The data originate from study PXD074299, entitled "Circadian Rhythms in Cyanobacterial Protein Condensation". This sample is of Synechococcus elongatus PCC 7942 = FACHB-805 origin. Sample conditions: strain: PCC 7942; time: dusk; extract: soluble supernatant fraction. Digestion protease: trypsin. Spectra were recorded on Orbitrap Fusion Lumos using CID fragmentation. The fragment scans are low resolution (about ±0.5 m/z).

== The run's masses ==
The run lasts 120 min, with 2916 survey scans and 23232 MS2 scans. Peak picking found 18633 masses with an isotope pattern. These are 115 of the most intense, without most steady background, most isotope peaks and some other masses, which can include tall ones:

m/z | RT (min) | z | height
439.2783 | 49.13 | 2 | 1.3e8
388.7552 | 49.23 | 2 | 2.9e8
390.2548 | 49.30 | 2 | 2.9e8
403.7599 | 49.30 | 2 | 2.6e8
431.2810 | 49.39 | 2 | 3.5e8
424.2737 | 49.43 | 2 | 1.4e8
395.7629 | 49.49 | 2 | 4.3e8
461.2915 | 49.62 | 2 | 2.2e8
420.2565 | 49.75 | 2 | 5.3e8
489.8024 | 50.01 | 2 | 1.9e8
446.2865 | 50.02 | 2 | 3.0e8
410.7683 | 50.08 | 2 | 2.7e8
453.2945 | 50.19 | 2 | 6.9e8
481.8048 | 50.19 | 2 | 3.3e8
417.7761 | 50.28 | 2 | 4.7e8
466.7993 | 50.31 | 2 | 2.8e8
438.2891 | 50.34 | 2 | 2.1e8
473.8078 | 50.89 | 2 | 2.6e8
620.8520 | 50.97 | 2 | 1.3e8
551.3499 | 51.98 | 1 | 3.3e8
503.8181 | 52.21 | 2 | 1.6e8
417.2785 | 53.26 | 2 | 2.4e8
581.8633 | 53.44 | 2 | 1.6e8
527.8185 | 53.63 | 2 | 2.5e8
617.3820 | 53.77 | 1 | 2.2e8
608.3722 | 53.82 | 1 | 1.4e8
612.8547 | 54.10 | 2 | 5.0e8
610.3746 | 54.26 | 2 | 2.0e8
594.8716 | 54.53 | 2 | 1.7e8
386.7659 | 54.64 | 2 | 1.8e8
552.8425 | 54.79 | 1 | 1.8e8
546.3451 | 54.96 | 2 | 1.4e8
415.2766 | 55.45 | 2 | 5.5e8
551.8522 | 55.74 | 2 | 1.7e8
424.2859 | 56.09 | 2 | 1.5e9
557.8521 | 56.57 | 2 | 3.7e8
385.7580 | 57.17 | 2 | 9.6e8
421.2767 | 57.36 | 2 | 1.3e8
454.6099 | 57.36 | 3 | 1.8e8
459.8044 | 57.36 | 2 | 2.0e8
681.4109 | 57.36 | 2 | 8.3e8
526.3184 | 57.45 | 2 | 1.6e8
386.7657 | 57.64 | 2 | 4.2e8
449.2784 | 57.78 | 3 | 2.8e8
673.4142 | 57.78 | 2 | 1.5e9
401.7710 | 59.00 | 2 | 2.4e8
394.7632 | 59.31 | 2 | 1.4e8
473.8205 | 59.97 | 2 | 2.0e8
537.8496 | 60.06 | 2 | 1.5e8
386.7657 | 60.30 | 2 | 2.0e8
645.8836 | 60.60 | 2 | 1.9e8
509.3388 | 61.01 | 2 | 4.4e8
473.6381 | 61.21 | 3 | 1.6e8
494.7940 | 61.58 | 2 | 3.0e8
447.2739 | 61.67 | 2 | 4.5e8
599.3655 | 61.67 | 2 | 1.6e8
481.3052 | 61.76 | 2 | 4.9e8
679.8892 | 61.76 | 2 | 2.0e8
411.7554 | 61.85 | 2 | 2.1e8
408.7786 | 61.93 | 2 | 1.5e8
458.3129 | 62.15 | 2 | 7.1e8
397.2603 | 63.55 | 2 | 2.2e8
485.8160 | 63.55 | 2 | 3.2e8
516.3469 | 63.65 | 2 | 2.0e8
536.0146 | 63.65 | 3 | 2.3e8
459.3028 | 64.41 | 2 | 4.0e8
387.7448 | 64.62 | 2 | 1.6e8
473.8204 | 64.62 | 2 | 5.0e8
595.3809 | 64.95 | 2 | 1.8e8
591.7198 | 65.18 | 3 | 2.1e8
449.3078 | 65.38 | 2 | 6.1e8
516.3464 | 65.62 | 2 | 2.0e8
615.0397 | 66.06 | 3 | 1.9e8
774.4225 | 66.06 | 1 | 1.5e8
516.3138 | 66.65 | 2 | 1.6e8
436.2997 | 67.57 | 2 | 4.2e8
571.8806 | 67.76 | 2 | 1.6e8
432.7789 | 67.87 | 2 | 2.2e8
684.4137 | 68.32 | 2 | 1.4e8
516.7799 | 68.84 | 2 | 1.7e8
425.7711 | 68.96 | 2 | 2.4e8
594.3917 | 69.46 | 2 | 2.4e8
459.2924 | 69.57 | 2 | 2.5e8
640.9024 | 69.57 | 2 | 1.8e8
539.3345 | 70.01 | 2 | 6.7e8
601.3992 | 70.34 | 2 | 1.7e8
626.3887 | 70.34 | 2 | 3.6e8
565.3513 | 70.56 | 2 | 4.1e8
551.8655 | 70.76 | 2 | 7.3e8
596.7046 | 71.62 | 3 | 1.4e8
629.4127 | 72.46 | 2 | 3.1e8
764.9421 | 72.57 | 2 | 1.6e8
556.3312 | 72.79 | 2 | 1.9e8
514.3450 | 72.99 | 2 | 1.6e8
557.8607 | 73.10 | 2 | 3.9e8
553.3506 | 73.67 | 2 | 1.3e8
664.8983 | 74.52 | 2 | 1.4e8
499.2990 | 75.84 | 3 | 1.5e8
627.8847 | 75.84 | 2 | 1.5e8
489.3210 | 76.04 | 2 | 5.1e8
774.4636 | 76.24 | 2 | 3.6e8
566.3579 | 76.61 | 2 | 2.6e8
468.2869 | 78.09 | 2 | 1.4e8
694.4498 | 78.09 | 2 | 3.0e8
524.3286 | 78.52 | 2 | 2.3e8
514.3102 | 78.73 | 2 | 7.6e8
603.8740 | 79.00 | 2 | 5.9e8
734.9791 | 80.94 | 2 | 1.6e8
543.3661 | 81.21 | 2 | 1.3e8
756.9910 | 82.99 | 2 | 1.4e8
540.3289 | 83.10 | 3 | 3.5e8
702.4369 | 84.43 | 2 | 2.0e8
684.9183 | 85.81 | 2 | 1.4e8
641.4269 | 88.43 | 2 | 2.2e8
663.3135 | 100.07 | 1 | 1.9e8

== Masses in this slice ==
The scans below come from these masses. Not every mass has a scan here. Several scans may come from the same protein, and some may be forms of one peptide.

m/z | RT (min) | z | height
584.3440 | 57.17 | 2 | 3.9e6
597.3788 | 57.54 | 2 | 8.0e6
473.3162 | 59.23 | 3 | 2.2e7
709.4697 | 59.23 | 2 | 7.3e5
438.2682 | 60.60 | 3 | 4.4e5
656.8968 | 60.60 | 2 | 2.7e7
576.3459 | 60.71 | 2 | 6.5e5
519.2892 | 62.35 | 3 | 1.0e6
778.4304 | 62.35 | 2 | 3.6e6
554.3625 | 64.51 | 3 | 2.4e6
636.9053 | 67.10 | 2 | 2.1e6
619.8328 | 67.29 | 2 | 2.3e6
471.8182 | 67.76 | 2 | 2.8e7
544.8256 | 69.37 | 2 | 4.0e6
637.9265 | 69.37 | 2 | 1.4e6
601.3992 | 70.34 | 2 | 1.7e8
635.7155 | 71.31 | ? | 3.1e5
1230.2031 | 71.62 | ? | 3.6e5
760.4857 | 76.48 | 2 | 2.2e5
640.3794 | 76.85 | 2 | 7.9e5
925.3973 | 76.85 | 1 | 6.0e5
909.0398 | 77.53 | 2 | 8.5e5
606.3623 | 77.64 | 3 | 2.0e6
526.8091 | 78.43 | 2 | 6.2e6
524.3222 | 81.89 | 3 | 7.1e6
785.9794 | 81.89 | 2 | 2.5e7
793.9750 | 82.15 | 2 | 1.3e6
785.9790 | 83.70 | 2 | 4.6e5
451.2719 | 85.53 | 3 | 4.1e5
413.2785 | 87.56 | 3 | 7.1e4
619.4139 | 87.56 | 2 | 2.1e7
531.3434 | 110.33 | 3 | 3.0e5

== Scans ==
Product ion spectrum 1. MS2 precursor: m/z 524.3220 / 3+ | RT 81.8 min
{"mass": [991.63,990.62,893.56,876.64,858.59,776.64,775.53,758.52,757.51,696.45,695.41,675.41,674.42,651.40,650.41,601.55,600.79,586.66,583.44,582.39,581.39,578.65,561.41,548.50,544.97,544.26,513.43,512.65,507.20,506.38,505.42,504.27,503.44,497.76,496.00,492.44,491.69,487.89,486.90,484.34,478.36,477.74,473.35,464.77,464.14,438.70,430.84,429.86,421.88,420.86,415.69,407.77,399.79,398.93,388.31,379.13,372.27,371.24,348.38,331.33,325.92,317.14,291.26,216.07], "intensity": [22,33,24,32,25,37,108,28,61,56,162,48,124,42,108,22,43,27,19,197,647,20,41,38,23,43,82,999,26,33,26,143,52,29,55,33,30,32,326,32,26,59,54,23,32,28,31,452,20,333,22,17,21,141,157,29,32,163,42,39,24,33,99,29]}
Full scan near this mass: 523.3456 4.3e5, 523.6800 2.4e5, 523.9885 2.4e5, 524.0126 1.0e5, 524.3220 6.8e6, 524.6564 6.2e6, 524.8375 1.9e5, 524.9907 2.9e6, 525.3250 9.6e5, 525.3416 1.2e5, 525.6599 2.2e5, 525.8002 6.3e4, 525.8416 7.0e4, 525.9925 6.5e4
Likeliest peptide: (tmt)-ALFLTTNPIPVR (99%)
From: 4-hydroxy-tetrahydrodipicolinate synthase (dapA, Q31M42)
Fragment assignments: 371.24 [y3 +PVR], 484.34 [y4 +I], 581.39 [y5 +P], 291.26 [y5(2+)], 695.41 [y6 +N], 348.38 [y6(2+)], 398.93 [y7(2+) +T], 561.41 [b3 +(tmt)-ALF], 674.42 [b4 +L], 775.53 [b5 +T], 388.31 [b5(2+)], 876.64 [b6 +T], 990.62 [b7 +N], 757.51 [b5-H2O], 429.86 [b6-H2O(2+)], 486.90 [b7-H2O(2+)], 372.27 [y3 isotope], 582.39 [y5 isotope], 675.41 [b4 isotope], 696.45 [y6 isotope], 758.52 [b5-H2O isotope], 776.64 [b5 isotope], 991.63 [b7 isotope]

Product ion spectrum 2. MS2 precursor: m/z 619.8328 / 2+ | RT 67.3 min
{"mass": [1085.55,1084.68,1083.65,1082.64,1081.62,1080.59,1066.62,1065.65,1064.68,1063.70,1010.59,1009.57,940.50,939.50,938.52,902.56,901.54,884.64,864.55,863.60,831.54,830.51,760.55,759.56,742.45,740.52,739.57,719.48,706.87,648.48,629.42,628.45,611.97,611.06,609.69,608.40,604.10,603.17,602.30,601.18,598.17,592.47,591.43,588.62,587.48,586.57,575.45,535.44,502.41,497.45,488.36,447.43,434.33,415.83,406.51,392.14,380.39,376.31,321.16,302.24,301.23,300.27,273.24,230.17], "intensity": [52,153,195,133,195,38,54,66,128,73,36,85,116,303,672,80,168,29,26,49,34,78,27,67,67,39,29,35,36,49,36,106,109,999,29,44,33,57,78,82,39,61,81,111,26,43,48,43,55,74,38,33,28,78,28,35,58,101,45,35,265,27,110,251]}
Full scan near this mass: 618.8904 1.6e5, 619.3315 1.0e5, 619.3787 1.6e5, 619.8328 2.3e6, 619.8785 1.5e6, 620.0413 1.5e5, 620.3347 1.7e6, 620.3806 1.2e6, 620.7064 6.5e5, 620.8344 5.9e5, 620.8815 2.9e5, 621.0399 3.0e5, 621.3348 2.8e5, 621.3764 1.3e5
Likeliest peptide: (tmt)-APVMMAAYR (99%)
From: 4-hydroxy-3-methylbut-2-en-1-yl diphosphate synthase (ferredoxin) (ispG, Q31QC4)
Fragment assignments: 938.52 [y8], 301.23 [b1 +(tmt)-A], 497.45 [b3 +PV], 628.45 [b4 +M], 759.56 [b5 +M], 830.51 [b6 +A], 901.54 [b7 +A], 1064.68 [b8 +Y], 321.16 [y2-NH3], 380.39 [b2-H2O], 273.24 [a1], 611.06 [precursor-H2O(2+)], 629.42 [b4 isotope], 760.55 [b5 isotope], 831.54 [b6 isotope], 902.56 [b7 isotope], 939.50 [y8 isotope], 1065.65 [b8 isotope]

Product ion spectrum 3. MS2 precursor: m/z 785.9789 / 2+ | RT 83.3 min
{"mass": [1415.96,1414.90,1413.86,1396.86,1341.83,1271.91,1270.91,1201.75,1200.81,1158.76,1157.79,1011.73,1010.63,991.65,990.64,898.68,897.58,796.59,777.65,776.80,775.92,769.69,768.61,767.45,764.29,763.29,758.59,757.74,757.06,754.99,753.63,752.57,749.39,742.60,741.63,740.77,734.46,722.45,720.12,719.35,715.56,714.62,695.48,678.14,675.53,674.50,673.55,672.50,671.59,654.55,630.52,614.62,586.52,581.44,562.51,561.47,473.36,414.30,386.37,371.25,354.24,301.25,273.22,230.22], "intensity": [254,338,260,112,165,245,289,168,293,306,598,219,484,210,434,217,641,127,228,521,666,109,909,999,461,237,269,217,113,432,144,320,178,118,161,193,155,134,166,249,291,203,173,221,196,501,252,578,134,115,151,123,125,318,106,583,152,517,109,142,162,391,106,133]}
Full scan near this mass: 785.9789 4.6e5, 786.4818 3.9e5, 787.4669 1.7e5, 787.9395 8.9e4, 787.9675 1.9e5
The same neutral mass as scan 1, in a different charge state. The peaks in common include that scan's b3, b4, b7, y3, y5 and y6.
Likeliest peptide: (tmt)-ALFLTTNPIPVR (99%)
From: 4-hydroxy-tetrahydrodipicolinate synthase (dapA, Q31M42)
Fragment assignments: 371.25 [y3 +PVR], 581.44 [y5 +PI], 695.48 [y6 +N], 796.59 [y7 +T], 897.58 [y8 +T], 1010.63 [y9 +L], 1157.79 [y10 +F], 1270.91 [y11 +L], 301.25 [b1 +(tmt)-A], 414.30 [b2 +L], 561.47 [b3 +F], 674.50 [b4 +L], 990.64 [b7 +TTN], 1200.81 [b9 +PI], 1396.86 [b11 +PV], 354.24 [y3-NH3], 273.22 [a1], 386.37 [a2], 562.51 [b3 isotope], 675.53 [b4 isotope], 898.68 [y8 isotope], 991.65 [b7 isotope], 1011.73 [y9 isotope], 1158.76 [y10 isotope], 1201.75 [b9 isotope], 1271.91 [y11 isotope]

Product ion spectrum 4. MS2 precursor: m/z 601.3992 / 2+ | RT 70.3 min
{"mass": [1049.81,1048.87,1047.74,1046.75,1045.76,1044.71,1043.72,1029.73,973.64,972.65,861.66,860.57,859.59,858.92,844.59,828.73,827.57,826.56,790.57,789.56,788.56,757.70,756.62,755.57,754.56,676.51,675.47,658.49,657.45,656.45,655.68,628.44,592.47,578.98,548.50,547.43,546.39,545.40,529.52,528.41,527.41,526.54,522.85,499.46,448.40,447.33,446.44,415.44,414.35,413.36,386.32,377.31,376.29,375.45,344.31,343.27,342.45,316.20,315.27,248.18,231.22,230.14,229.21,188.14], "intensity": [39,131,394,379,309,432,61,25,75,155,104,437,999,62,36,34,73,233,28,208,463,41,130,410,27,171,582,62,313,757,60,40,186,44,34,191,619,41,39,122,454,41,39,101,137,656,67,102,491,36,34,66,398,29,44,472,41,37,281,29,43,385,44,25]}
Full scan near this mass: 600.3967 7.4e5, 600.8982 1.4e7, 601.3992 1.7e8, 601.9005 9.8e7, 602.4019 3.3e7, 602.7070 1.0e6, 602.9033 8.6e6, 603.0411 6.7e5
Likeliest peptide: (tmt)-IALEVAK(tmt) (99%)
From: 4-hydroxy-3-methylbut-2-en-1-yl diphosphate synthase (ferredoxin) (ispG, Q31QC4)
Fragment assignments: 376.29 [y1 +K(tmt)], 447.33 [y2 +A], 546.39 [y3 +V], 675.47 [y4 +E], 788.56 [y5 +L], 859.59 [y6 +A], 343.27 [b1 +(tmt)-I], 414.35 [b2 +A], 527.41 [b3 +L], 656.45 [b4 +E], 755.57 [b5 +V], 826.56 [b6 +A], 315.27 [a1], 386.32 [a2], 499.46 [a3], 628.44 [a4], 592.47 [precursor-H2O(2+)], 377.31 [y1 isotope], 415.44 [b2 isotope], 448.40 [y2 isotope], 547.43 [y3 isotope], 657.45 [b4 isotope], 676.51 [y4 isotope], 756.62 [b5 isotope], 789.56 [y5 isotope], 827.57 [b6 isotope], 860.57 [y6 isotope]

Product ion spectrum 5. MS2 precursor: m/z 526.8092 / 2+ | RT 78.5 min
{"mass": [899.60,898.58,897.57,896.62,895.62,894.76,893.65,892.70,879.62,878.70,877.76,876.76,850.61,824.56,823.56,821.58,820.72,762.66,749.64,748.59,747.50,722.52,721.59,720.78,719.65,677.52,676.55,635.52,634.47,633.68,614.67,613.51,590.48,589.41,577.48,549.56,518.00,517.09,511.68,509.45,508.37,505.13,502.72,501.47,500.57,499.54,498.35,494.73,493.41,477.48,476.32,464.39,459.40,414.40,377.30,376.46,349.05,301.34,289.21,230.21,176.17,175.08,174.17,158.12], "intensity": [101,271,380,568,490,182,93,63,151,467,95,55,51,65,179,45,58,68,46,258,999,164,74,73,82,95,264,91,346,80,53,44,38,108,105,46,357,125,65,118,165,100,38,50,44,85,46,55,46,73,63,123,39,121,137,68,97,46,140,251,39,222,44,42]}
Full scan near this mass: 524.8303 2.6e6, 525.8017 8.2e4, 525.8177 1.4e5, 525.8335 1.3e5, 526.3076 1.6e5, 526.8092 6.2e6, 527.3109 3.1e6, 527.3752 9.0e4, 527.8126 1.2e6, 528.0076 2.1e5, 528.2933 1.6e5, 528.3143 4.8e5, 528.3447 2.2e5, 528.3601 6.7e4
Likeliest peptide: (tmt)-FSLGLMR (99%)
From: Oxidoreductase aldo/keto reductase (Synpcc7942_1070, Q31PB9)
Fragment assignments: 175.08 [y1 +R], 476.32 [y4 +GLM], 589.41 [y5 +L], 676.55 [y6 +S], 377.30 [b1 +(tmt)-F], 464.39 [b2 +S], 577.48 [b3 +L], 634.47 [b4 +G], 747.50 [b5 +L], 878.70 [b6 +M], 158.12 [y1-NH3], 289.21 [y2-NH3], 459.40 [y4-NH3], 549.56 [a3], 850.61 [a6], 518.00 [precursor-H2O(2+)], 590.48 [y5 isotope], 635.52 [b4 isotope], 677.52 [y6 isotope], 748.59 [b5 isotope], 879.62 [b6 isotope]

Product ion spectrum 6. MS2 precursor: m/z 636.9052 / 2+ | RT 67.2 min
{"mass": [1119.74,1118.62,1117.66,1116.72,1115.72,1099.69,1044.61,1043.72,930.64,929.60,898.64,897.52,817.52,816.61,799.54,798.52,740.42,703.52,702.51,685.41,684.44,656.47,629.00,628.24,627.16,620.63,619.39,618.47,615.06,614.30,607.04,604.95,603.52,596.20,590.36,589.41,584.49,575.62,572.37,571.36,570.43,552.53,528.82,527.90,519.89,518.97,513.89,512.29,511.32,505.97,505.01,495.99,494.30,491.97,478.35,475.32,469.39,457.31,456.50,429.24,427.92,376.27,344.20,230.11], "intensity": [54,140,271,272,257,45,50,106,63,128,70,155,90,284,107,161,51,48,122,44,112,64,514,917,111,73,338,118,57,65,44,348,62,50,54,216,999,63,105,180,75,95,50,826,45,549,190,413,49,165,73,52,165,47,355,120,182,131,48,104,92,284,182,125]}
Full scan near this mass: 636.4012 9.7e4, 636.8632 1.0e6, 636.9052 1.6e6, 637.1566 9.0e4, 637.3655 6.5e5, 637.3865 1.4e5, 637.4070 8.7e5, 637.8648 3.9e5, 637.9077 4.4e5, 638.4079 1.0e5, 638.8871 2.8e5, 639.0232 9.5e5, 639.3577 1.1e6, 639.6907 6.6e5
Likeliest peptide: (tmt)-NLNLNVK(tmt) (99%)
From: HTH-type transcriptional activator CmpR (cmpR, Q9F1R2)
Fragment assignments: 376.27 [y1 +K(tmt)], 475.32 [y2 +V], 589.41 [y3 +N], 702.51 [y4 +L], 816.61 [y5 +N], 929.60 [y6 +L], 344.20 [b1 +(tmt)-N], 457.31 [b2 +L], 571.36 [b3 +N], 684.44 [b4 +L], 798.52 [b5 +N], 897.52 [b6 +V], 429.24 [a2], 656.47 [a4], 628.24 [precursor-H2O(2+)], 590.36 [y3 isotope], 703.52 [y4 isotope], 817.52 [y5 isotope], 898.64 [b6 isotope], 930.64 [y6 isotope]

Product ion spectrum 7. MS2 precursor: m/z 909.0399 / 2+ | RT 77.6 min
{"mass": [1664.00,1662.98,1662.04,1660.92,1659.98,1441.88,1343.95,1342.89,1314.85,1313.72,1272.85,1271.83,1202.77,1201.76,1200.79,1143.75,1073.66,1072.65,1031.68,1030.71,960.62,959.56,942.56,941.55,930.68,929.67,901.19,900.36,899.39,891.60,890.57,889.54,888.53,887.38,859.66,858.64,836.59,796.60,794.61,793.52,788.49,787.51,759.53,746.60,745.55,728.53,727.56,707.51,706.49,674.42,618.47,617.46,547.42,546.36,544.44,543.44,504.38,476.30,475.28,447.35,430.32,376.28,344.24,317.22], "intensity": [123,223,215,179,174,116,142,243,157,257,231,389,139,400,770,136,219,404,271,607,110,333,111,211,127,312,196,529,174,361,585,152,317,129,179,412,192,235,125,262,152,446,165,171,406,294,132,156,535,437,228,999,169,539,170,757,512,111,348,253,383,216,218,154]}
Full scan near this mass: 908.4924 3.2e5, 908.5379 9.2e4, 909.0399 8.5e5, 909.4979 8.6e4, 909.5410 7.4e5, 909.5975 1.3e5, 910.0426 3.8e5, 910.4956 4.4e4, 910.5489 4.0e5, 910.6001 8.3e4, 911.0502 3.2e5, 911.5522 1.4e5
Likeliest peptide: (tmt)-NMAAGLTAIQLGAK(tmt) (99%)
From: 3-oxoacyl-[acyl-carrier-protein] synthase 2 (Synpcc7942_0537, Q31QV0)
Fragment assignments: 376.28 [y1 +K(tmt)], 504.38 [y3 +GA], 617.46 [y4 +L], 745.55 [y5 +Q], 858.64 [y6 +I], 929.67 [y7 +A], 1030.71 [y8 +T], 1143.75 [y9 +L], 1200.79 [y10 +G], 1271.83 [y11 +A], 1342.89 [y12 +A], 344.24 [b1 +(tmt)-N], 475.28 [b2 +M], 546.36 [b3 +A], 674.42 [b5 +AG], 787.51 [b6 +L], 888.53 [b7 +T], 959.56 [b8 +A], 1072.65 [b9 +I], 1313.72 [b11 +QL], 1441.88 [b13 +GA], 430.32 [y2-NH3], 727.56 [y5-H2O], 941.55 [b8-H2O], 759.53 [a6], 447.35 [y2 or a2], 728.53 [y5-NH3 or y13-H2O(2+)], 900.36 [precursor-H2O(2+)], 476.30 [b2 isotope], 547.42 [b3 isotope], 618.47 [y4 isotope], 746.60 [y5 isotope], 788.49 [b6 isotope], 859.66 [y6 isotope], 889.54 [b7 isotope], 930.68 [y7 isotope], 960.62 [b8 isotope], 1031.68 [y8 isotope], 1073.66 [b9 isotope], 1201.76 [y10 isotope], 1272.85 [y11 isotope], 1314.85 [b11 isotope], 1343.95 [y12 isotope]

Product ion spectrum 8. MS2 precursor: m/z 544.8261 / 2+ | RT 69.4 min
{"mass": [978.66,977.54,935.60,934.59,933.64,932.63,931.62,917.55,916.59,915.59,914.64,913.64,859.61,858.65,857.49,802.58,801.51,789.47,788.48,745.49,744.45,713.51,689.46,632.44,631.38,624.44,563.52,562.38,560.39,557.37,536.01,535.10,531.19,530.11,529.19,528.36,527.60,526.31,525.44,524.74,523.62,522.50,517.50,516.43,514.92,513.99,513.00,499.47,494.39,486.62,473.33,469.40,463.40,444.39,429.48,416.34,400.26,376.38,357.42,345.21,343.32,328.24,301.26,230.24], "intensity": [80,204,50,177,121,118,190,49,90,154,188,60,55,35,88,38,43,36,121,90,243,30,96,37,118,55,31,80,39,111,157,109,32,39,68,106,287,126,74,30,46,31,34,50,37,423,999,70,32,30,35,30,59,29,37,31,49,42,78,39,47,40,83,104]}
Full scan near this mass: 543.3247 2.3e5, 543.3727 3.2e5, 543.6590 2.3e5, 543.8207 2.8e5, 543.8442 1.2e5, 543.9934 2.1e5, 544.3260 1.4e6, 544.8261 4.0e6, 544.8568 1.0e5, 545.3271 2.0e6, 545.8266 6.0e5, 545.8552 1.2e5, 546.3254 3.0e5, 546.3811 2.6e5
Likeliest peptide: no peptide assigned

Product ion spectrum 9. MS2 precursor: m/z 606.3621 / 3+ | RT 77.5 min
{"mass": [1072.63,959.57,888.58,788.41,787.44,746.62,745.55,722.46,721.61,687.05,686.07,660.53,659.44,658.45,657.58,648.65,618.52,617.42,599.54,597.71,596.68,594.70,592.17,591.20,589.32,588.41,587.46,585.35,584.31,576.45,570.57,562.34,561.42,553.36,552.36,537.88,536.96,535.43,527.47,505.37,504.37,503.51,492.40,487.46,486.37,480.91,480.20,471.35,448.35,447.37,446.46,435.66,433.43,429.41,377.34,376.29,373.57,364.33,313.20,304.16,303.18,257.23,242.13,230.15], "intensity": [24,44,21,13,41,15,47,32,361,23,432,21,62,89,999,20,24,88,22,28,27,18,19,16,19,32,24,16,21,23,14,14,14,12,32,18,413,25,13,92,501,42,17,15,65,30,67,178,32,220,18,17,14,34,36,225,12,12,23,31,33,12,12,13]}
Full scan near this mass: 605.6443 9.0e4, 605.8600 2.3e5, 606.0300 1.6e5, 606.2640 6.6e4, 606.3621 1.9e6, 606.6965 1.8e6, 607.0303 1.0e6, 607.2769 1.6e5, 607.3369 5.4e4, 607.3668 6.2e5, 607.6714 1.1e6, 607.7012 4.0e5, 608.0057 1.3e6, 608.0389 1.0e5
The same neutral mass as scan 7, in a different charge state and at about the same time. Shared peaks include scan 7's b6, b7, b8, b9, y1, y3, y4 and y5.
Likeliest peptide: (tmt)-NMAAGLTAIQLGAK(tmt) (99%)
From: 3-oxoacyl-[acyl-carrier-protein] synthase 2 (Synpcc7942_0537, Q31QV0)
Fragment assignments: 376.29 [y1 +K(tmt)], 447.37 [y2 +A], 504.37 [y3 +G], 617.42 [y4 +L], 745.55 [y5 +Q], 787.44 [b6], 888.58 [b7 +T], 959.57 [b8 +A], 480.20 [b8(2+)], 1072.63 [b9 +I], 536.96 [b9(2+)], 657.58 [b11(2+) +QL], 686.07 [b12(2+) +G], 721.61 [b13(2+) +A], 429.41 [y2-H2O], 486.37 [y3-H2O], 471.35 [b8-H2O(2+)], 377.34 [y1 isotope], 448.35 [y2 isotope], 487.46 [y3-H2O isotope], 505.37 [y3 isotope], 618.52 [y4 isotope], 746.62 [y5 isotope], 788.41 [b6 isotope]

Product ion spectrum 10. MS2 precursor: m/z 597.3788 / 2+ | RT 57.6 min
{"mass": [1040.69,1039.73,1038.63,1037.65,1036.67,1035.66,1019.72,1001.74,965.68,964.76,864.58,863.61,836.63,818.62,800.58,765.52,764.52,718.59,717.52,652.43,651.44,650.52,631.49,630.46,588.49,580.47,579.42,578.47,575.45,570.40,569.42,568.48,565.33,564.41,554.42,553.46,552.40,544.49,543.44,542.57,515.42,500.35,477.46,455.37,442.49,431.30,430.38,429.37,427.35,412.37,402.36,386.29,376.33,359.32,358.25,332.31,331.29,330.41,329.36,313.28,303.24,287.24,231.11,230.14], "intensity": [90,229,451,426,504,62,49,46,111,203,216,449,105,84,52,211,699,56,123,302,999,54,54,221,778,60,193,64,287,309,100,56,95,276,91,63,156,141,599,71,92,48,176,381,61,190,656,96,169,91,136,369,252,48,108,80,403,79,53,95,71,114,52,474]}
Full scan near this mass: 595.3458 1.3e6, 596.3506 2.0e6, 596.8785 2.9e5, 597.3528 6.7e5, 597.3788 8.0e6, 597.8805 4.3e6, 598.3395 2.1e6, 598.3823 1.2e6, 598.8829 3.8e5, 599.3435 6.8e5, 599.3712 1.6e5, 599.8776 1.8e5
Likeliest peptide: (tmt)-TVISSTK(tmt) (99%)
From: 3-oxoacyl-[acyl-carrier-protein] synthase 2 (Synpcc7942_0537, Q31QV0)
Fragment assignments: 376.33 [y1 +K(tmt)], 477.46 [y2 +T], 564.41 [y3 +S], 651.44 [y4 +S], 764.52 [y5 +I], 863.61 [y6 +V], 331.29 [b1 +(tmt)-T], 430.38 [b2 +V], 543.44 [b3 +I], 630.46 [b4 +S], 717.52 [b5 +S], 818.62 [b6 +T], 358.25 [y1-H2O], 412.37 [b2-H2O], 800.58 [b6-H2O], 303.24 [a1], 402.36 [a2], 515.42 [a3], 588.49 [precursor-H2O(2+)], 431.30 [b2 isotope], 544.49 [b3 isotope], 565.33 [y3 isotope], 631.49 [b4 isotope], 652.43 [y4 isotope], 718.59 [b5 isotope], 765.52 [y5 isotope], 864.58 [y6 isotope]

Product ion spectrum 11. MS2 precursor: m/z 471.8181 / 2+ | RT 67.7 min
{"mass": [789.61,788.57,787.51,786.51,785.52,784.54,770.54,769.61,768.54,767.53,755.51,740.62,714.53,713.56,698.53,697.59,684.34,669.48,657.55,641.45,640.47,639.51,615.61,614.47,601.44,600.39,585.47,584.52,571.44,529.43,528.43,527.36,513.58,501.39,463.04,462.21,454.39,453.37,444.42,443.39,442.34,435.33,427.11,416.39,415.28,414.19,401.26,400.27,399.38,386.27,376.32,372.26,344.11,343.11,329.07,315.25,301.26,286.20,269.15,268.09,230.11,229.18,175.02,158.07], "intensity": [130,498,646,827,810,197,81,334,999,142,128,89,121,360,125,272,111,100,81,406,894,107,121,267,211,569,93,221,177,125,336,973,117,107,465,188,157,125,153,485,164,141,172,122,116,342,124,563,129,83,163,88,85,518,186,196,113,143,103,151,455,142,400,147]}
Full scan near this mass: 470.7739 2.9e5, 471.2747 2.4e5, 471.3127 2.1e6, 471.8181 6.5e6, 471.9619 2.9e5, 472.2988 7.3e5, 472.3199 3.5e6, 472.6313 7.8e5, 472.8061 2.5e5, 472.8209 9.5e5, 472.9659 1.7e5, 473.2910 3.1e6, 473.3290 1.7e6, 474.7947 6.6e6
Likeliest peptide: (tmt)-VIAALAR (98%)
From: dimethylallyltranstransferase (Synpcc7942_0776, Q31Q61)
Fragment assignments: 501.39 [y5], 614.47 [y6 +I], 442.34 [b2 +(tmt)-VI], 584.52 [b4 +AA], 697.59 [b5 +L], 768.54 [b6 +A], 229.18 [y2-NH3], 301.26 [a1], 463.04 [precursor-H2O(2+)], 585.47 [b4 isotope], 615.61 [y6 isotope], 698.53 [b5 isotope], 769.61 [b6 isotope]

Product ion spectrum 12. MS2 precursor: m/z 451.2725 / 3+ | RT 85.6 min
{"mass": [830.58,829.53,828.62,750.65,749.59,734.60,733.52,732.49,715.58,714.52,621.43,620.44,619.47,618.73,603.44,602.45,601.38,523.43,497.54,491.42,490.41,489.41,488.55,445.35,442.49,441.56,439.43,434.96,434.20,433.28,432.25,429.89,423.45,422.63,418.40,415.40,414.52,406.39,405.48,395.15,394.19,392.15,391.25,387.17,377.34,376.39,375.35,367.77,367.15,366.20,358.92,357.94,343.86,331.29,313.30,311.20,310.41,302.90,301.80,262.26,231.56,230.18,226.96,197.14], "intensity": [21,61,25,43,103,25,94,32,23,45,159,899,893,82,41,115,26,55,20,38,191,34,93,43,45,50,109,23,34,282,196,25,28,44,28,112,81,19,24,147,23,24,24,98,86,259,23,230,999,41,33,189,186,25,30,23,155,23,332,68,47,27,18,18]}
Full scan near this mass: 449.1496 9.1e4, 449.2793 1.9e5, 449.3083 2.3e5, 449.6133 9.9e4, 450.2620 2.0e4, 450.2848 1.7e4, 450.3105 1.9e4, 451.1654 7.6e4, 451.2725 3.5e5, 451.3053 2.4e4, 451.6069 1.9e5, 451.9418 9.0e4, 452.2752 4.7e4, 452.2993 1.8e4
Likeliest peptide: (tmt)-M(ox)QARFPK(tmt) (45%); (tmt)-M(ox)FLLEPK(tmt) (10%)
Different peptides fit this precursor.
Fragment assignments under the best match: 376.39 [y1 +K(tmt)], 620.44 [y3 +FP], 488.55 [y6(2+) +QAR], 732.49 [b4], 367.15 [b4(2+)], 602.45 [y3-H2O], 357.94 [b4-H2O(2+)], 621.43 [y3 isotope]

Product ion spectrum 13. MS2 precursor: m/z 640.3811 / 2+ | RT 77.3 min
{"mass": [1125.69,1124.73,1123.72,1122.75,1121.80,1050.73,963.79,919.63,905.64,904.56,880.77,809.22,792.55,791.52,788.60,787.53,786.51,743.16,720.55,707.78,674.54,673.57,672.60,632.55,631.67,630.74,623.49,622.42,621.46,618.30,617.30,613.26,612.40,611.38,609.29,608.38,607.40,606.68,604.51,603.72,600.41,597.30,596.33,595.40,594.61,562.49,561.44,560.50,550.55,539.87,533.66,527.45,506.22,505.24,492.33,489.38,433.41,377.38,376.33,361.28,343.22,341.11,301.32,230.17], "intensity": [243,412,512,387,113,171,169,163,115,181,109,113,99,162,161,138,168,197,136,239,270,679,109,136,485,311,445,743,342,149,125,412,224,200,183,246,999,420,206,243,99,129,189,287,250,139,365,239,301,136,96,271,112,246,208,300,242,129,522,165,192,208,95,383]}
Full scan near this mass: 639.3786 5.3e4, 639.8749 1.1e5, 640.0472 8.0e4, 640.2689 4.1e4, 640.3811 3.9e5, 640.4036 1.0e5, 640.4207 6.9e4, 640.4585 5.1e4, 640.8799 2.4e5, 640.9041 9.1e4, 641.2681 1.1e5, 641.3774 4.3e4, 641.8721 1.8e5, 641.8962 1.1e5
Likeliest peptide: (tmt)-MMDIALK(tmt) (99%)
From: Carboxysome shell protein CcmP (ccmP, Q31QW7)
Fragment assignments: 376.33 [y1 +K(tmt)], 489.38 [y2 +L], 560.50 [y3 +A], 673.57 [y4 +I], 788.60 [y5 +D], 919.63 [y6 +M], 361.28 [b1 +(tmt)-M], 492.33 [b2 +M], 607.40 [b3 +D], 720.55 [b4 +I], 791.52 [b5 +A], 904.56 [b6 +L], 631.67 [precursor-H2O(2+)], 377.38 [y1 isotope], 608.38 [b3 isotope], 674.54 [y4 isotope], 792.55 [b5 isotope], 905.64 [b6 isotope]

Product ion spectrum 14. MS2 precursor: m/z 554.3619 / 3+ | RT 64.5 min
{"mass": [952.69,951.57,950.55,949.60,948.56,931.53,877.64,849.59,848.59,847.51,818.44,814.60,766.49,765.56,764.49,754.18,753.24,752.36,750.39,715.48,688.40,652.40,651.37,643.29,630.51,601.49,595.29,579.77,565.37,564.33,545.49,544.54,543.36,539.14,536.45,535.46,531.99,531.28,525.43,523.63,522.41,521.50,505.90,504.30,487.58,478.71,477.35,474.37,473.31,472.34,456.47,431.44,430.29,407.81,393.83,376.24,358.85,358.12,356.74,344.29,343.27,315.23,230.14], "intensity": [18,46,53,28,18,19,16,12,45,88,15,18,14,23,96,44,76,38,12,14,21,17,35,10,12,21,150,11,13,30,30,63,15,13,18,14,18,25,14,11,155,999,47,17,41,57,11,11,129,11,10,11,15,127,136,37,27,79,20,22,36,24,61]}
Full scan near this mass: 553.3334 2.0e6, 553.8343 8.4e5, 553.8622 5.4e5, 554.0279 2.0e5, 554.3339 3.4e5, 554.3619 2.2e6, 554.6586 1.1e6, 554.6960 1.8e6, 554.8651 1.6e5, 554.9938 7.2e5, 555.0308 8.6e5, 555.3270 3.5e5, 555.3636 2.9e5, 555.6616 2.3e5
Likeliest peptide: (tmt)-K(tmt)QVPVFQK(tmt) (99%)
From: phosphoglucomutase (alpha-D-glucose-1,6-bisphosphate-dependent) (Synpcc7942_0156, Q31RY1)
Fragment assignments: 376.24 [y1 +K(tmt)], 651.37 [y3 +FQ], 847.51 [y5 +PV], 407.81 [b3(2+) +(tmt)-K(tmt)QV], 505.90 [b5(2+) +PV], 652.40 [y3 isotope], 848.59 [y5 isotope]

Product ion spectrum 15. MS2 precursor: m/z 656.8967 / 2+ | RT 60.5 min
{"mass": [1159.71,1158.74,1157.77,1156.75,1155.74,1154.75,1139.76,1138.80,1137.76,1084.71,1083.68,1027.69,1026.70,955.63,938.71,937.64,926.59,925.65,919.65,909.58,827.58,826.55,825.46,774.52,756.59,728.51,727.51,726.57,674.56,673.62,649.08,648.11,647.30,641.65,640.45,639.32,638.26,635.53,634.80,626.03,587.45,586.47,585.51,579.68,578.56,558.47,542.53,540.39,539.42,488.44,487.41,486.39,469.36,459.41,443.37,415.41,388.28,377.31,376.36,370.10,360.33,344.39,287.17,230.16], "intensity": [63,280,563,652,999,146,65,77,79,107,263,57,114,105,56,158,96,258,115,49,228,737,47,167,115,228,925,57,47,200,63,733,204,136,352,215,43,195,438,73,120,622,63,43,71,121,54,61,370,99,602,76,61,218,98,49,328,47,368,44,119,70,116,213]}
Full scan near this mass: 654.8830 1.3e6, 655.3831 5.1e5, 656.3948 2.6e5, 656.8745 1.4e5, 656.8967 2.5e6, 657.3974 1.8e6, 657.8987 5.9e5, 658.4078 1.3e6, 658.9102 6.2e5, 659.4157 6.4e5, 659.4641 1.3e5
Likeliest peptide: (tmt)-GTVVSTYK(tmt) (99%)
From: Carboxysome shell vertex protein CcmL (ccmL, Q03512)
Fragment assignments: 376.36 [y1 +K(tmt)], 539.42 [y2 +Y], 640.45 [y3 +T], 727.51 [y4 +S], 826.55 [y5 +V], 925.65 [y6 +V], 1026.70 [y7 +T], 287.17 [b1 +(tmt)-G], 388.28 [b2 +T], 487.41 [b3 +V], 586.47 [b4 +V], 673.62 [b5 +S], 774.52 [b6 +T], 937.64 [b7 +Y], 469.36 [b3-H2O], 756.59 [b6-H2O], 919.65 [b7-H2O], 360.33 [a2], 459.41 [a3], 558.47 [a4], 909.58 [a7], 648.11 [precursor-H2O(2+)], 377.31 [y1 isotope], 488.44 [b3 isotope], 540.39 [y2 isotope], 587.45 [b4 isotope], 641.65 [y3 isotope], 674.56 [b5 isotope], 728.51 [y4 isotope], 827.58 [y5 isotope], 926.59 [y6 isotope], 938.71 [b7 isotope], 1027.69 [y7 isotope]

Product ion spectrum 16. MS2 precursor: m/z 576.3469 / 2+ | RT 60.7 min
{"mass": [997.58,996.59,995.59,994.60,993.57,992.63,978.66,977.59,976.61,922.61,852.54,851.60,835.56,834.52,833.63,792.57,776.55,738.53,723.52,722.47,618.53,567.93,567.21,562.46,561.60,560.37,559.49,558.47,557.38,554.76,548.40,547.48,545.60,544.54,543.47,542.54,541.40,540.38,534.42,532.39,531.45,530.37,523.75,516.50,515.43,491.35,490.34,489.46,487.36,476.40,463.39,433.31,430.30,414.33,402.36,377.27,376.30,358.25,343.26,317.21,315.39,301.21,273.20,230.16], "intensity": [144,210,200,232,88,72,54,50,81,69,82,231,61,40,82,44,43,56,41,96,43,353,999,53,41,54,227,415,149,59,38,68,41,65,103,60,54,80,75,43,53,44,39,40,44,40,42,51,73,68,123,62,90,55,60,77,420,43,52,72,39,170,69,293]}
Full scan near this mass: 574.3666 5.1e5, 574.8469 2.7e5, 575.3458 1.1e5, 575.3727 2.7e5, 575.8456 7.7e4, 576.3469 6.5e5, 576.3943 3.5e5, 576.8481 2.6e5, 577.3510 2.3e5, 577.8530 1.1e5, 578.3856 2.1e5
Likeliest peptide: (tmt)-SIGMTGK(tmt) (99%)
From: Serine hydroxymethyltransferase (glyA, Q31RK5)
Fragment assignments: 376.30 [y1 +K(tmt)], 433.31 [y2 +G], 534.42 [y3 +T], 722.47 [y5 +GM], 835.56 [y6 +I], 317.21 [b1 +(tmt)-S], 430.30 [b2 +I], 487.36 [b3 +G], 618.53 [b4 +M], 776.55 [b6 +TG], 402.36 [a2], 567.21 [precursor-H2O(2+)], 377.27 [y1 isotope], 723.52 [y5 isotope]

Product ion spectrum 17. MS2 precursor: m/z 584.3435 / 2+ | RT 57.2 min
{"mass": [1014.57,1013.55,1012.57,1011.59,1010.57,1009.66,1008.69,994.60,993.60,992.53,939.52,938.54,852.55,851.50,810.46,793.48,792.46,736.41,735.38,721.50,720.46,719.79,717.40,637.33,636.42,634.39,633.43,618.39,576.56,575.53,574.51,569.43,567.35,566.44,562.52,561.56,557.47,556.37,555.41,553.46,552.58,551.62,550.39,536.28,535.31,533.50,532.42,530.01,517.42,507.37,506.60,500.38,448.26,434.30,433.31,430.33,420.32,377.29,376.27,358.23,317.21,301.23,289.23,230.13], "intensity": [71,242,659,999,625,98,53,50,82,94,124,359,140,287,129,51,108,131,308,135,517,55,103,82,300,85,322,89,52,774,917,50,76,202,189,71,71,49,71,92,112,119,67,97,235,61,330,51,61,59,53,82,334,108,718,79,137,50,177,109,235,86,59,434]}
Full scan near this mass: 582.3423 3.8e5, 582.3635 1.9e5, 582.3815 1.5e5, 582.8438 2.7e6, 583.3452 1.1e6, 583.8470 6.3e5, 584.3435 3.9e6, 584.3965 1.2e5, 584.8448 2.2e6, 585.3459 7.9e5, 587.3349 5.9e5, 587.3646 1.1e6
Against scan 16, this peptide measures about 15.99 Da heavier. Shared peaks include that scan's b1, b2, y1 and y2. Shifted by that mass: that scan's b4 to 634.39, b6 to 792.46, y6 to 851.50.
Likeliest peptide: (tmt)-SIGM(ox)TGK(tmt) (95%)
From: Serine hydroxymethyltransferase (glyA, Q31RK5)
Fragment assignments: 376.27 [y1 +K(tmt)], 433.31 [y2 +G], 851.50 [y6], 317.21 [b1 +(tmt)-S], 430.33 [b2 +I], 634.39 [b4 +GM(ox)], 735.38 [b5 +T], 792.46 [b6 +G], 358.23 [y1-H2O], 517.42 [y3-NH3], 717.40 [b5-H2O], 289.23 [a1], 377.29 [y1 isotope], 434.30 [y2 isotope], 736.41 [b5 isotope], 793.48 [b6 isotope], 852.55 [y6 isotope]

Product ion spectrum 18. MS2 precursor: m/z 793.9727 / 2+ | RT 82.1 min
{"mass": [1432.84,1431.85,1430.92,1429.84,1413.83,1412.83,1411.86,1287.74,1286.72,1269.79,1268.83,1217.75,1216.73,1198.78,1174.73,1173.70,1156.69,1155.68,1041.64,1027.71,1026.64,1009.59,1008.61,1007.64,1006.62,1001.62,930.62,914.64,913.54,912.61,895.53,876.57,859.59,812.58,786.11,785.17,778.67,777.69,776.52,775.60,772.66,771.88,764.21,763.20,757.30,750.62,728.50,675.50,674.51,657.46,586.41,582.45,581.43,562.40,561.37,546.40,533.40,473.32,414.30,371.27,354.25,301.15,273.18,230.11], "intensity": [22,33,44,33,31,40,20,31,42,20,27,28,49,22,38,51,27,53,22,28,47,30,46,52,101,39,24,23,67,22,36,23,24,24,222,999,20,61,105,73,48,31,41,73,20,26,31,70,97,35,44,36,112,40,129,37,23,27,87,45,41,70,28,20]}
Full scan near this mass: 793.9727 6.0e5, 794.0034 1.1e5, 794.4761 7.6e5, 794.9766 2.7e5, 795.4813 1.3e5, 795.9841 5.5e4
Likeliest peptide: no confident match

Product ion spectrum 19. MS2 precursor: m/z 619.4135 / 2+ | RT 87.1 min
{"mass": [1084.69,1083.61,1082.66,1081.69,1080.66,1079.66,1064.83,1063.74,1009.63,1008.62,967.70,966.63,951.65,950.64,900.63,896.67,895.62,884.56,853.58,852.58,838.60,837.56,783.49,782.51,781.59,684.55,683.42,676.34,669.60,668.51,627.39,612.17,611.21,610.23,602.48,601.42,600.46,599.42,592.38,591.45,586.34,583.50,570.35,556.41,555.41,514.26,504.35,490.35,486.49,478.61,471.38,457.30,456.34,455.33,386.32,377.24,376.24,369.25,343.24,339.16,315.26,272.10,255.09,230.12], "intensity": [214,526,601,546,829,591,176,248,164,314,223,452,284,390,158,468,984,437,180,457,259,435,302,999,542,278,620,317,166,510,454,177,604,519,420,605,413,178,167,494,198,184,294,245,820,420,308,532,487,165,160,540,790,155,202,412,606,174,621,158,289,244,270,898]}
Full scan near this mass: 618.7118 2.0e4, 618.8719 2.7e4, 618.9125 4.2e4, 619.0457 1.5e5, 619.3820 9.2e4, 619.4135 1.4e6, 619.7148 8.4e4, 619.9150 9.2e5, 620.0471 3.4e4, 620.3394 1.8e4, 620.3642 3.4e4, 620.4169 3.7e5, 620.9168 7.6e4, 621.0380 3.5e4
Likeliest peptide: (tmt)-LLVLLANPR (99%)
From: CBS (Synpcc7942_1588, Q31MV1)
Fragment assignments: 272.10 [y2 +PR], 386.32 [y3 +N], 457.30 [y4 +A], 570.35 [y5 +L], 683.42 [y6 +L], 782.51 [y7 +V], 895.62 [y8 +L], 343.24 [b1 +(tmt)-L], 456.34 [b2 +L], 555.41 [b3 +V], 668.51 [b4 +L], 781.59 [b5 +L], 852.58 [b6 +A], 966.63 [b7 +N], 1063.74 [b8 +P], 255.09 [y2-NH3], 369.25 [y3-NH3], 315.26 [a1], 610.23 [precursor-H2O(2+)], 556.41 [b3 isotope], 669.60 [b4 isotope], 684.55 [y6 isotope], 783.49 [y7 isotope], 853.58 [b6 isotope], 896.67 [y8 isotope], 967.70 [b7 isotope], 1064.83 [b8 isotope]

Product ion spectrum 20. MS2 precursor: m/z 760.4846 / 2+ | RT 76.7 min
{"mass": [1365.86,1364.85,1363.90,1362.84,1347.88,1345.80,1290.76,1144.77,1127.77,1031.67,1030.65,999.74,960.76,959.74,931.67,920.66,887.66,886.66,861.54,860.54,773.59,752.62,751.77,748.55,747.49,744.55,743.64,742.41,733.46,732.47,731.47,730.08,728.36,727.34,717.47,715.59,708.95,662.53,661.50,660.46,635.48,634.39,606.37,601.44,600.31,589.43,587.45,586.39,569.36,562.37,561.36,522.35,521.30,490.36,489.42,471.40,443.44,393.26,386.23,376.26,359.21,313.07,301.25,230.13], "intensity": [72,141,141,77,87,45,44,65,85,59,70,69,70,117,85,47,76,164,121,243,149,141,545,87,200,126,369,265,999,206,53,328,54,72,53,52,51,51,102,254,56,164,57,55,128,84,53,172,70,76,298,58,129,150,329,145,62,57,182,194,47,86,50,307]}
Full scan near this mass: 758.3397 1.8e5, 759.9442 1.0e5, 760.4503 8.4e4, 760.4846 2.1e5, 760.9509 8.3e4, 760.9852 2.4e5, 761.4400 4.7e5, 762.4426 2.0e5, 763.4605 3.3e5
Likeliest peptide: (tmt)-YQILIVANK(tmt) (99%)
From: DEAD/DEAH box helicase-like (Synpcc7942_1065, Q31PC4)
Fragment assignments: 376.26 [y1 +K(tmt)], 490.36 [y2 +N], 561.36 [y3 +A], 660.46 [y4 +V], 773.59 [y5 +I], 886.66 [y6 +L], 999.74 [y7 +I], 1127.77 [y8 +Q], 393.26 [b1 +(tmt)-Y], 521.30 [b2 +Q], 634.39 [b3 +I], 747.49 [b4 +L], 860.54 [b5 +I], 959.74 [b6 +V], 1030.65 [b7 +A], 1144.77 [b8 +N], 359.21 [y1-NH3], 606.37 [a3], 931.67 [a6], 751.77 [precursor-H2O(2+)], 522.35 [b2 isotope], 562.37 [y3 isotope], 635.48 [b3 isotope], 661.50 [y4 isotope], 748.55 [b4 isotope], 861.54 [b5 isotope], 887.66 [y6 isotope], 960.76 [b6 isotope]

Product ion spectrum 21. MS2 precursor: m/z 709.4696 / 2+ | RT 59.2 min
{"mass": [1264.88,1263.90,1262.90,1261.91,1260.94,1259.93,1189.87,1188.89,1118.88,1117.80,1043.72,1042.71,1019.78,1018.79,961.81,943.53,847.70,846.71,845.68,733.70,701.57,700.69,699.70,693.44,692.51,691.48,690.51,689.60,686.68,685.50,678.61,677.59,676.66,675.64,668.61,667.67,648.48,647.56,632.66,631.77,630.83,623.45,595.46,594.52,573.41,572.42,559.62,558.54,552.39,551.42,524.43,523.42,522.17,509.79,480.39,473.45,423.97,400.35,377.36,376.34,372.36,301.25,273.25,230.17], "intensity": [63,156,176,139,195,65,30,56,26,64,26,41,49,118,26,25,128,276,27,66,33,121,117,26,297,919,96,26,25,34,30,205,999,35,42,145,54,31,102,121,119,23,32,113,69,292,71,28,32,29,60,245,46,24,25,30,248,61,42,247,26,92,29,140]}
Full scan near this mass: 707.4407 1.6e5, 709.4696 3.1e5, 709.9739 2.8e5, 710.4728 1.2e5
Likeliest peptide: (tmt)-AVGDIK(tmt)K(tmt) (99%)
From: 4-hydroxy-3-methylbut-2-en-1-yl diphosphate synthase (ferredoxin) (ispG, Q31QC4)
Fragment assignments: 376.34 [y1 +K(tmt)], 733.70 [y2 +K(tmt)], 846.71 [y3 +I], 961.81 [y4 +D], 1018.79 [y5 +G], 1117.80 [y6 +V], 559.62 [y6(2+)], 301.25 [b1 +(tmt)-A], 400.35 [b2 +V], 572.42 [b4 +GD], 685.50 [b5 +I], 1042.71 [b6 +K(tmt)], 273.25 [a1], 372.36 [a2], 700.69 [precursor-H2O(2+)], 377.36 [y1 isotope], 573.41 [b4 isotope], 847.70 [y3 isotope], 1019.78 [y5 isotope], 1043.72 [b6 isotope], 1118.88 [y6 isotope]

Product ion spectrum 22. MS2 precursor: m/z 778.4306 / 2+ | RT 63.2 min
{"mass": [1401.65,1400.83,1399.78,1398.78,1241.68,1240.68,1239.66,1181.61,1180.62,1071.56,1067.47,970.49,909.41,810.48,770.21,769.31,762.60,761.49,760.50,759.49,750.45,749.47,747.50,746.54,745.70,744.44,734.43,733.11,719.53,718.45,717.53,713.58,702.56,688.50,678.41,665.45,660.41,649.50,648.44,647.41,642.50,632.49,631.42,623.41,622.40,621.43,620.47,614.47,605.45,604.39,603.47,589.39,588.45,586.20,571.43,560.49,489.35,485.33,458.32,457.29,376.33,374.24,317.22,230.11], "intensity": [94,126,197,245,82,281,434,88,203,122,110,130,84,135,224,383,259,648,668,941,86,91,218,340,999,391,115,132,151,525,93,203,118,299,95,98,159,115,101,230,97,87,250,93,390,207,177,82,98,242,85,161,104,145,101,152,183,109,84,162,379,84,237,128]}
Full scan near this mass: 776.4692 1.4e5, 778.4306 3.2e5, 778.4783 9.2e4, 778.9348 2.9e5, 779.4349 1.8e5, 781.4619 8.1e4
Likeliest peptide: (tmt)-SPATC(cam)YSAIK(tmt) (99%)
From: Fructose-1,6-bisphosphate aldolase (cbbA, Q8VW88)
Fragment assignments: 376.33 [y1 +K(tmt)], 489.35 [y2 +I], 560.49 [y3 +A], 647.41 [y4 +S], 810.48 [y5 +Y], 970.49 [y6 +C(cam)], 1071.56 [y7 +T], 1239.66 [y9 +PA], 620.47 [y9(2+)], 317.22 [b1 +(tmt)-S], 485.33 [b3 +PA], 909.41 [b6 +TC(cam)Y], 1067.47 [b8 +SA], 1180.62 [b9 +I], 457.29 [a3], 769.31 [precursor-H2O(2+)], 648.44 [y4 isotope], 1181.61 [b9 isotope], 1240.68 [y9 isotope]

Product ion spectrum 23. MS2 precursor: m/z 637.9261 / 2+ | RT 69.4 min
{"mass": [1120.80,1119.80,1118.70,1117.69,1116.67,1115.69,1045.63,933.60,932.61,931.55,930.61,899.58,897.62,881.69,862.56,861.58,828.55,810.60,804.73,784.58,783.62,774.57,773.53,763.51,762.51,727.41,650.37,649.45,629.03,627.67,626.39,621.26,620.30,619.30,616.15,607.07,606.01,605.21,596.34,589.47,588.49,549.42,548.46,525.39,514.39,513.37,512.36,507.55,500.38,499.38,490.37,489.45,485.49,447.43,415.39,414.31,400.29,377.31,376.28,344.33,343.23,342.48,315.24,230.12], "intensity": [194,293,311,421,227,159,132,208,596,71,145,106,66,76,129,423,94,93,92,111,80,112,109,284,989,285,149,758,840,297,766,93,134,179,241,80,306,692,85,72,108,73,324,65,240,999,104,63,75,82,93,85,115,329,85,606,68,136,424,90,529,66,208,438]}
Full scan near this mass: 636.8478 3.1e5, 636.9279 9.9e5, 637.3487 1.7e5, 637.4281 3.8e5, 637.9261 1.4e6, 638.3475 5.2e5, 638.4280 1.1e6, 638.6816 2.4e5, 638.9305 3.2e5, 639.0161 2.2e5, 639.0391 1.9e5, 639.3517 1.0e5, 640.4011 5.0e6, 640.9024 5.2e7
Likeliest peptide: (tmt)-LAVITTAK(tmt) (99%)
From: HTH-type transcriptional activator CmpR (cmpR, Q9F1R2)
Fragment assignments: 376.28 [y1 +K(tmt)], 447.43 [y2 +A], 548.46 [y3 +T], 649.45 [y4 +T], 762.51 [y5 +I], 861.58 [y6 +V], 932.61 [y7 +A], 343.23 [b1 +(tmt)-L], 414.31 [b2 +A], 513.37 [b3 +V], 626.39 [b4 +I], 727.41 [b5 +T], 828.55 [b6 +T], 899.58 [b7 +A], 810.60 [b6-H2O], 881.69 [b7-H2O], 315.24 [a1], 485.49 [a3], 629.03 [precursor-H2O(2+)], 377.31 [y1 isotope], 415.39 [b2 isotope], 514.39 [b3 isotope], 549.42 [y3 isotope], 650.37 [y4 isotope], 763.51 [y5 isotope], 862.56 [y6 isotope], 933.60 [y7 isotope]

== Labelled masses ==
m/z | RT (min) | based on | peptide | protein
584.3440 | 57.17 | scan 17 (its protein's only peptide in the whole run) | (tmt)-SIGM(ox)TGK(tmt) | glyA (rests on one peptide)
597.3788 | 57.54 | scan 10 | (tmt)-TVISSTK(tmt) | 3-oxoacyl-[acyl-carrier-protein] synthase 2 (Q31QV0)
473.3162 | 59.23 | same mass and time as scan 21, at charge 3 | (tmt)-AVGDIK(tmt)K(tmt) | ispG
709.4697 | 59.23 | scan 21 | (tmt)-AVGDIK(tmt)K(tmt) | ispG
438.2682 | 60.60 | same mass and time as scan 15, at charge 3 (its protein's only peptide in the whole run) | (tmt)-GTVVSTYK(tmt) | ccmL (rests on one peptide)
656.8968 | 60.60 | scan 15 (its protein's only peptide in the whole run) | (tmt)-GTVVSTYK(tmt) | ccmL (rests on one peptide)
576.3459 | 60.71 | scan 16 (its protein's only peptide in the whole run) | (tmt)-SIGMTGK(tmt) | glyA (rests on one peptide)
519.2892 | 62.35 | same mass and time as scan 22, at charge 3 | (tmt)-SPATC(cam)YSAIK(tmt) | cbbA
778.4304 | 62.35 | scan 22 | (tmt)-SPATC(cam)YSAIK(tmt) | cbbA
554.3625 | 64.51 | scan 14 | (tmt)-K(tmt)QVPVFQK(tmt) | phosphoglucomutase (alpha-D-glucose-1,6-bisphosphate-dependent) (Q31RY1)
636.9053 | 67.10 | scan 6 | (tmt)-NLNLNVK(tmt) | cmpR
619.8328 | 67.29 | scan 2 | (tmt)-APVMMAAYR | ispG
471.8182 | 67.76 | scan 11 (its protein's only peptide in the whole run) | (tmt)-VIAALAR | dimethylallyltranstransferase (Q31Q61) (rests on one peptide)
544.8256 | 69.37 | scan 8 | unassigned | -
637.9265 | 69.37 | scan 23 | (tmt)-LAVITTAK(tmt) | cmpR
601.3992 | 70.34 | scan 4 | (tmt)-IALEVAK(tmt) | ispG
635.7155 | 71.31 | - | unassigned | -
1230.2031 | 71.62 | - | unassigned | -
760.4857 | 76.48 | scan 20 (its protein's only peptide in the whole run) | (tmt)-YQILIVANK(tmt) | DEAD/DEAH box helicase-like (Q31PC4) (rests on one peptide)
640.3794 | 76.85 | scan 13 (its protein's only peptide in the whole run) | (tmt)-MMDIALK(tmt) | ccmP (rests on one peptide)
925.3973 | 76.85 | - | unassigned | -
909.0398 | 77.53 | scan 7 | (tmt)-NMAAGLTAIQLGAK(tmt) | 3-oxoacyl-[acyl-carrier-protein] synthase 2 (Q31QV0)
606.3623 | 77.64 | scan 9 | (tmt)-NMAAGLTAIQLGAK(tmt) | 3-oxoacyl-[acyl-carrier-protein] synthase 2 (Q31QV0)
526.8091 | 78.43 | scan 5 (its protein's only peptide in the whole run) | (tmt)-FSLGLMR | Oxidoreductase aldo/keto reductase (Q31PB9) (rests on one peptide)
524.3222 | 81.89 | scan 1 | (tmt)-ALFLTTNPIPVR | dapA
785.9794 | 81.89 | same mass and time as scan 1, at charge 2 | (tmt)-ALFLTTNPIPVR | dapA
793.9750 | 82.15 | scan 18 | unassigned | -
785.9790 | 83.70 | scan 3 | (tmt)-ALFLTTNPIPVR | dapA
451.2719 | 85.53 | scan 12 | (tmt)-M(ox)QARFPK(tmt) (only a guess) | -
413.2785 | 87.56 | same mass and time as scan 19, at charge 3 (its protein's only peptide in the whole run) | (tmt)-LLVLLANPR | CBS (Q31MV1) (rests on one peptide)
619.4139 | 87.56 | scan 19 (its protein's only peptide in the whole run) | (tmt)-LLVLLANPR | CBS (Q31MV1) (rests on one peptide)
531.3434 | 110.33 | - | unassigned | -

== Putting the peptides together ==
- Scans 2, 4 and 21: 3 peptides of 4-hydroxy-3-methylbut-2-en-1-yl diphosphate synthase (ferredoxin) (ispG, Q31QC4). These scans cover residues 82-88, 110-116 and 222-230 of its 407 residues.
- Scans 6 and 23: 2 peptides of HTH-type transcriptional activator CmpR (cmpR, Q9F1R2). These scans cover residues 98-105 and 214-220 of its 323 residues.
- Scans 7, 9 and 10: 2 peptides of 3-oxoacyl-[acyl-carrier-protein] synthase 2 (Synpcc7942_0537, Q31QV0). These scans cover residues 144-157 and 333-339 of its 417 residues.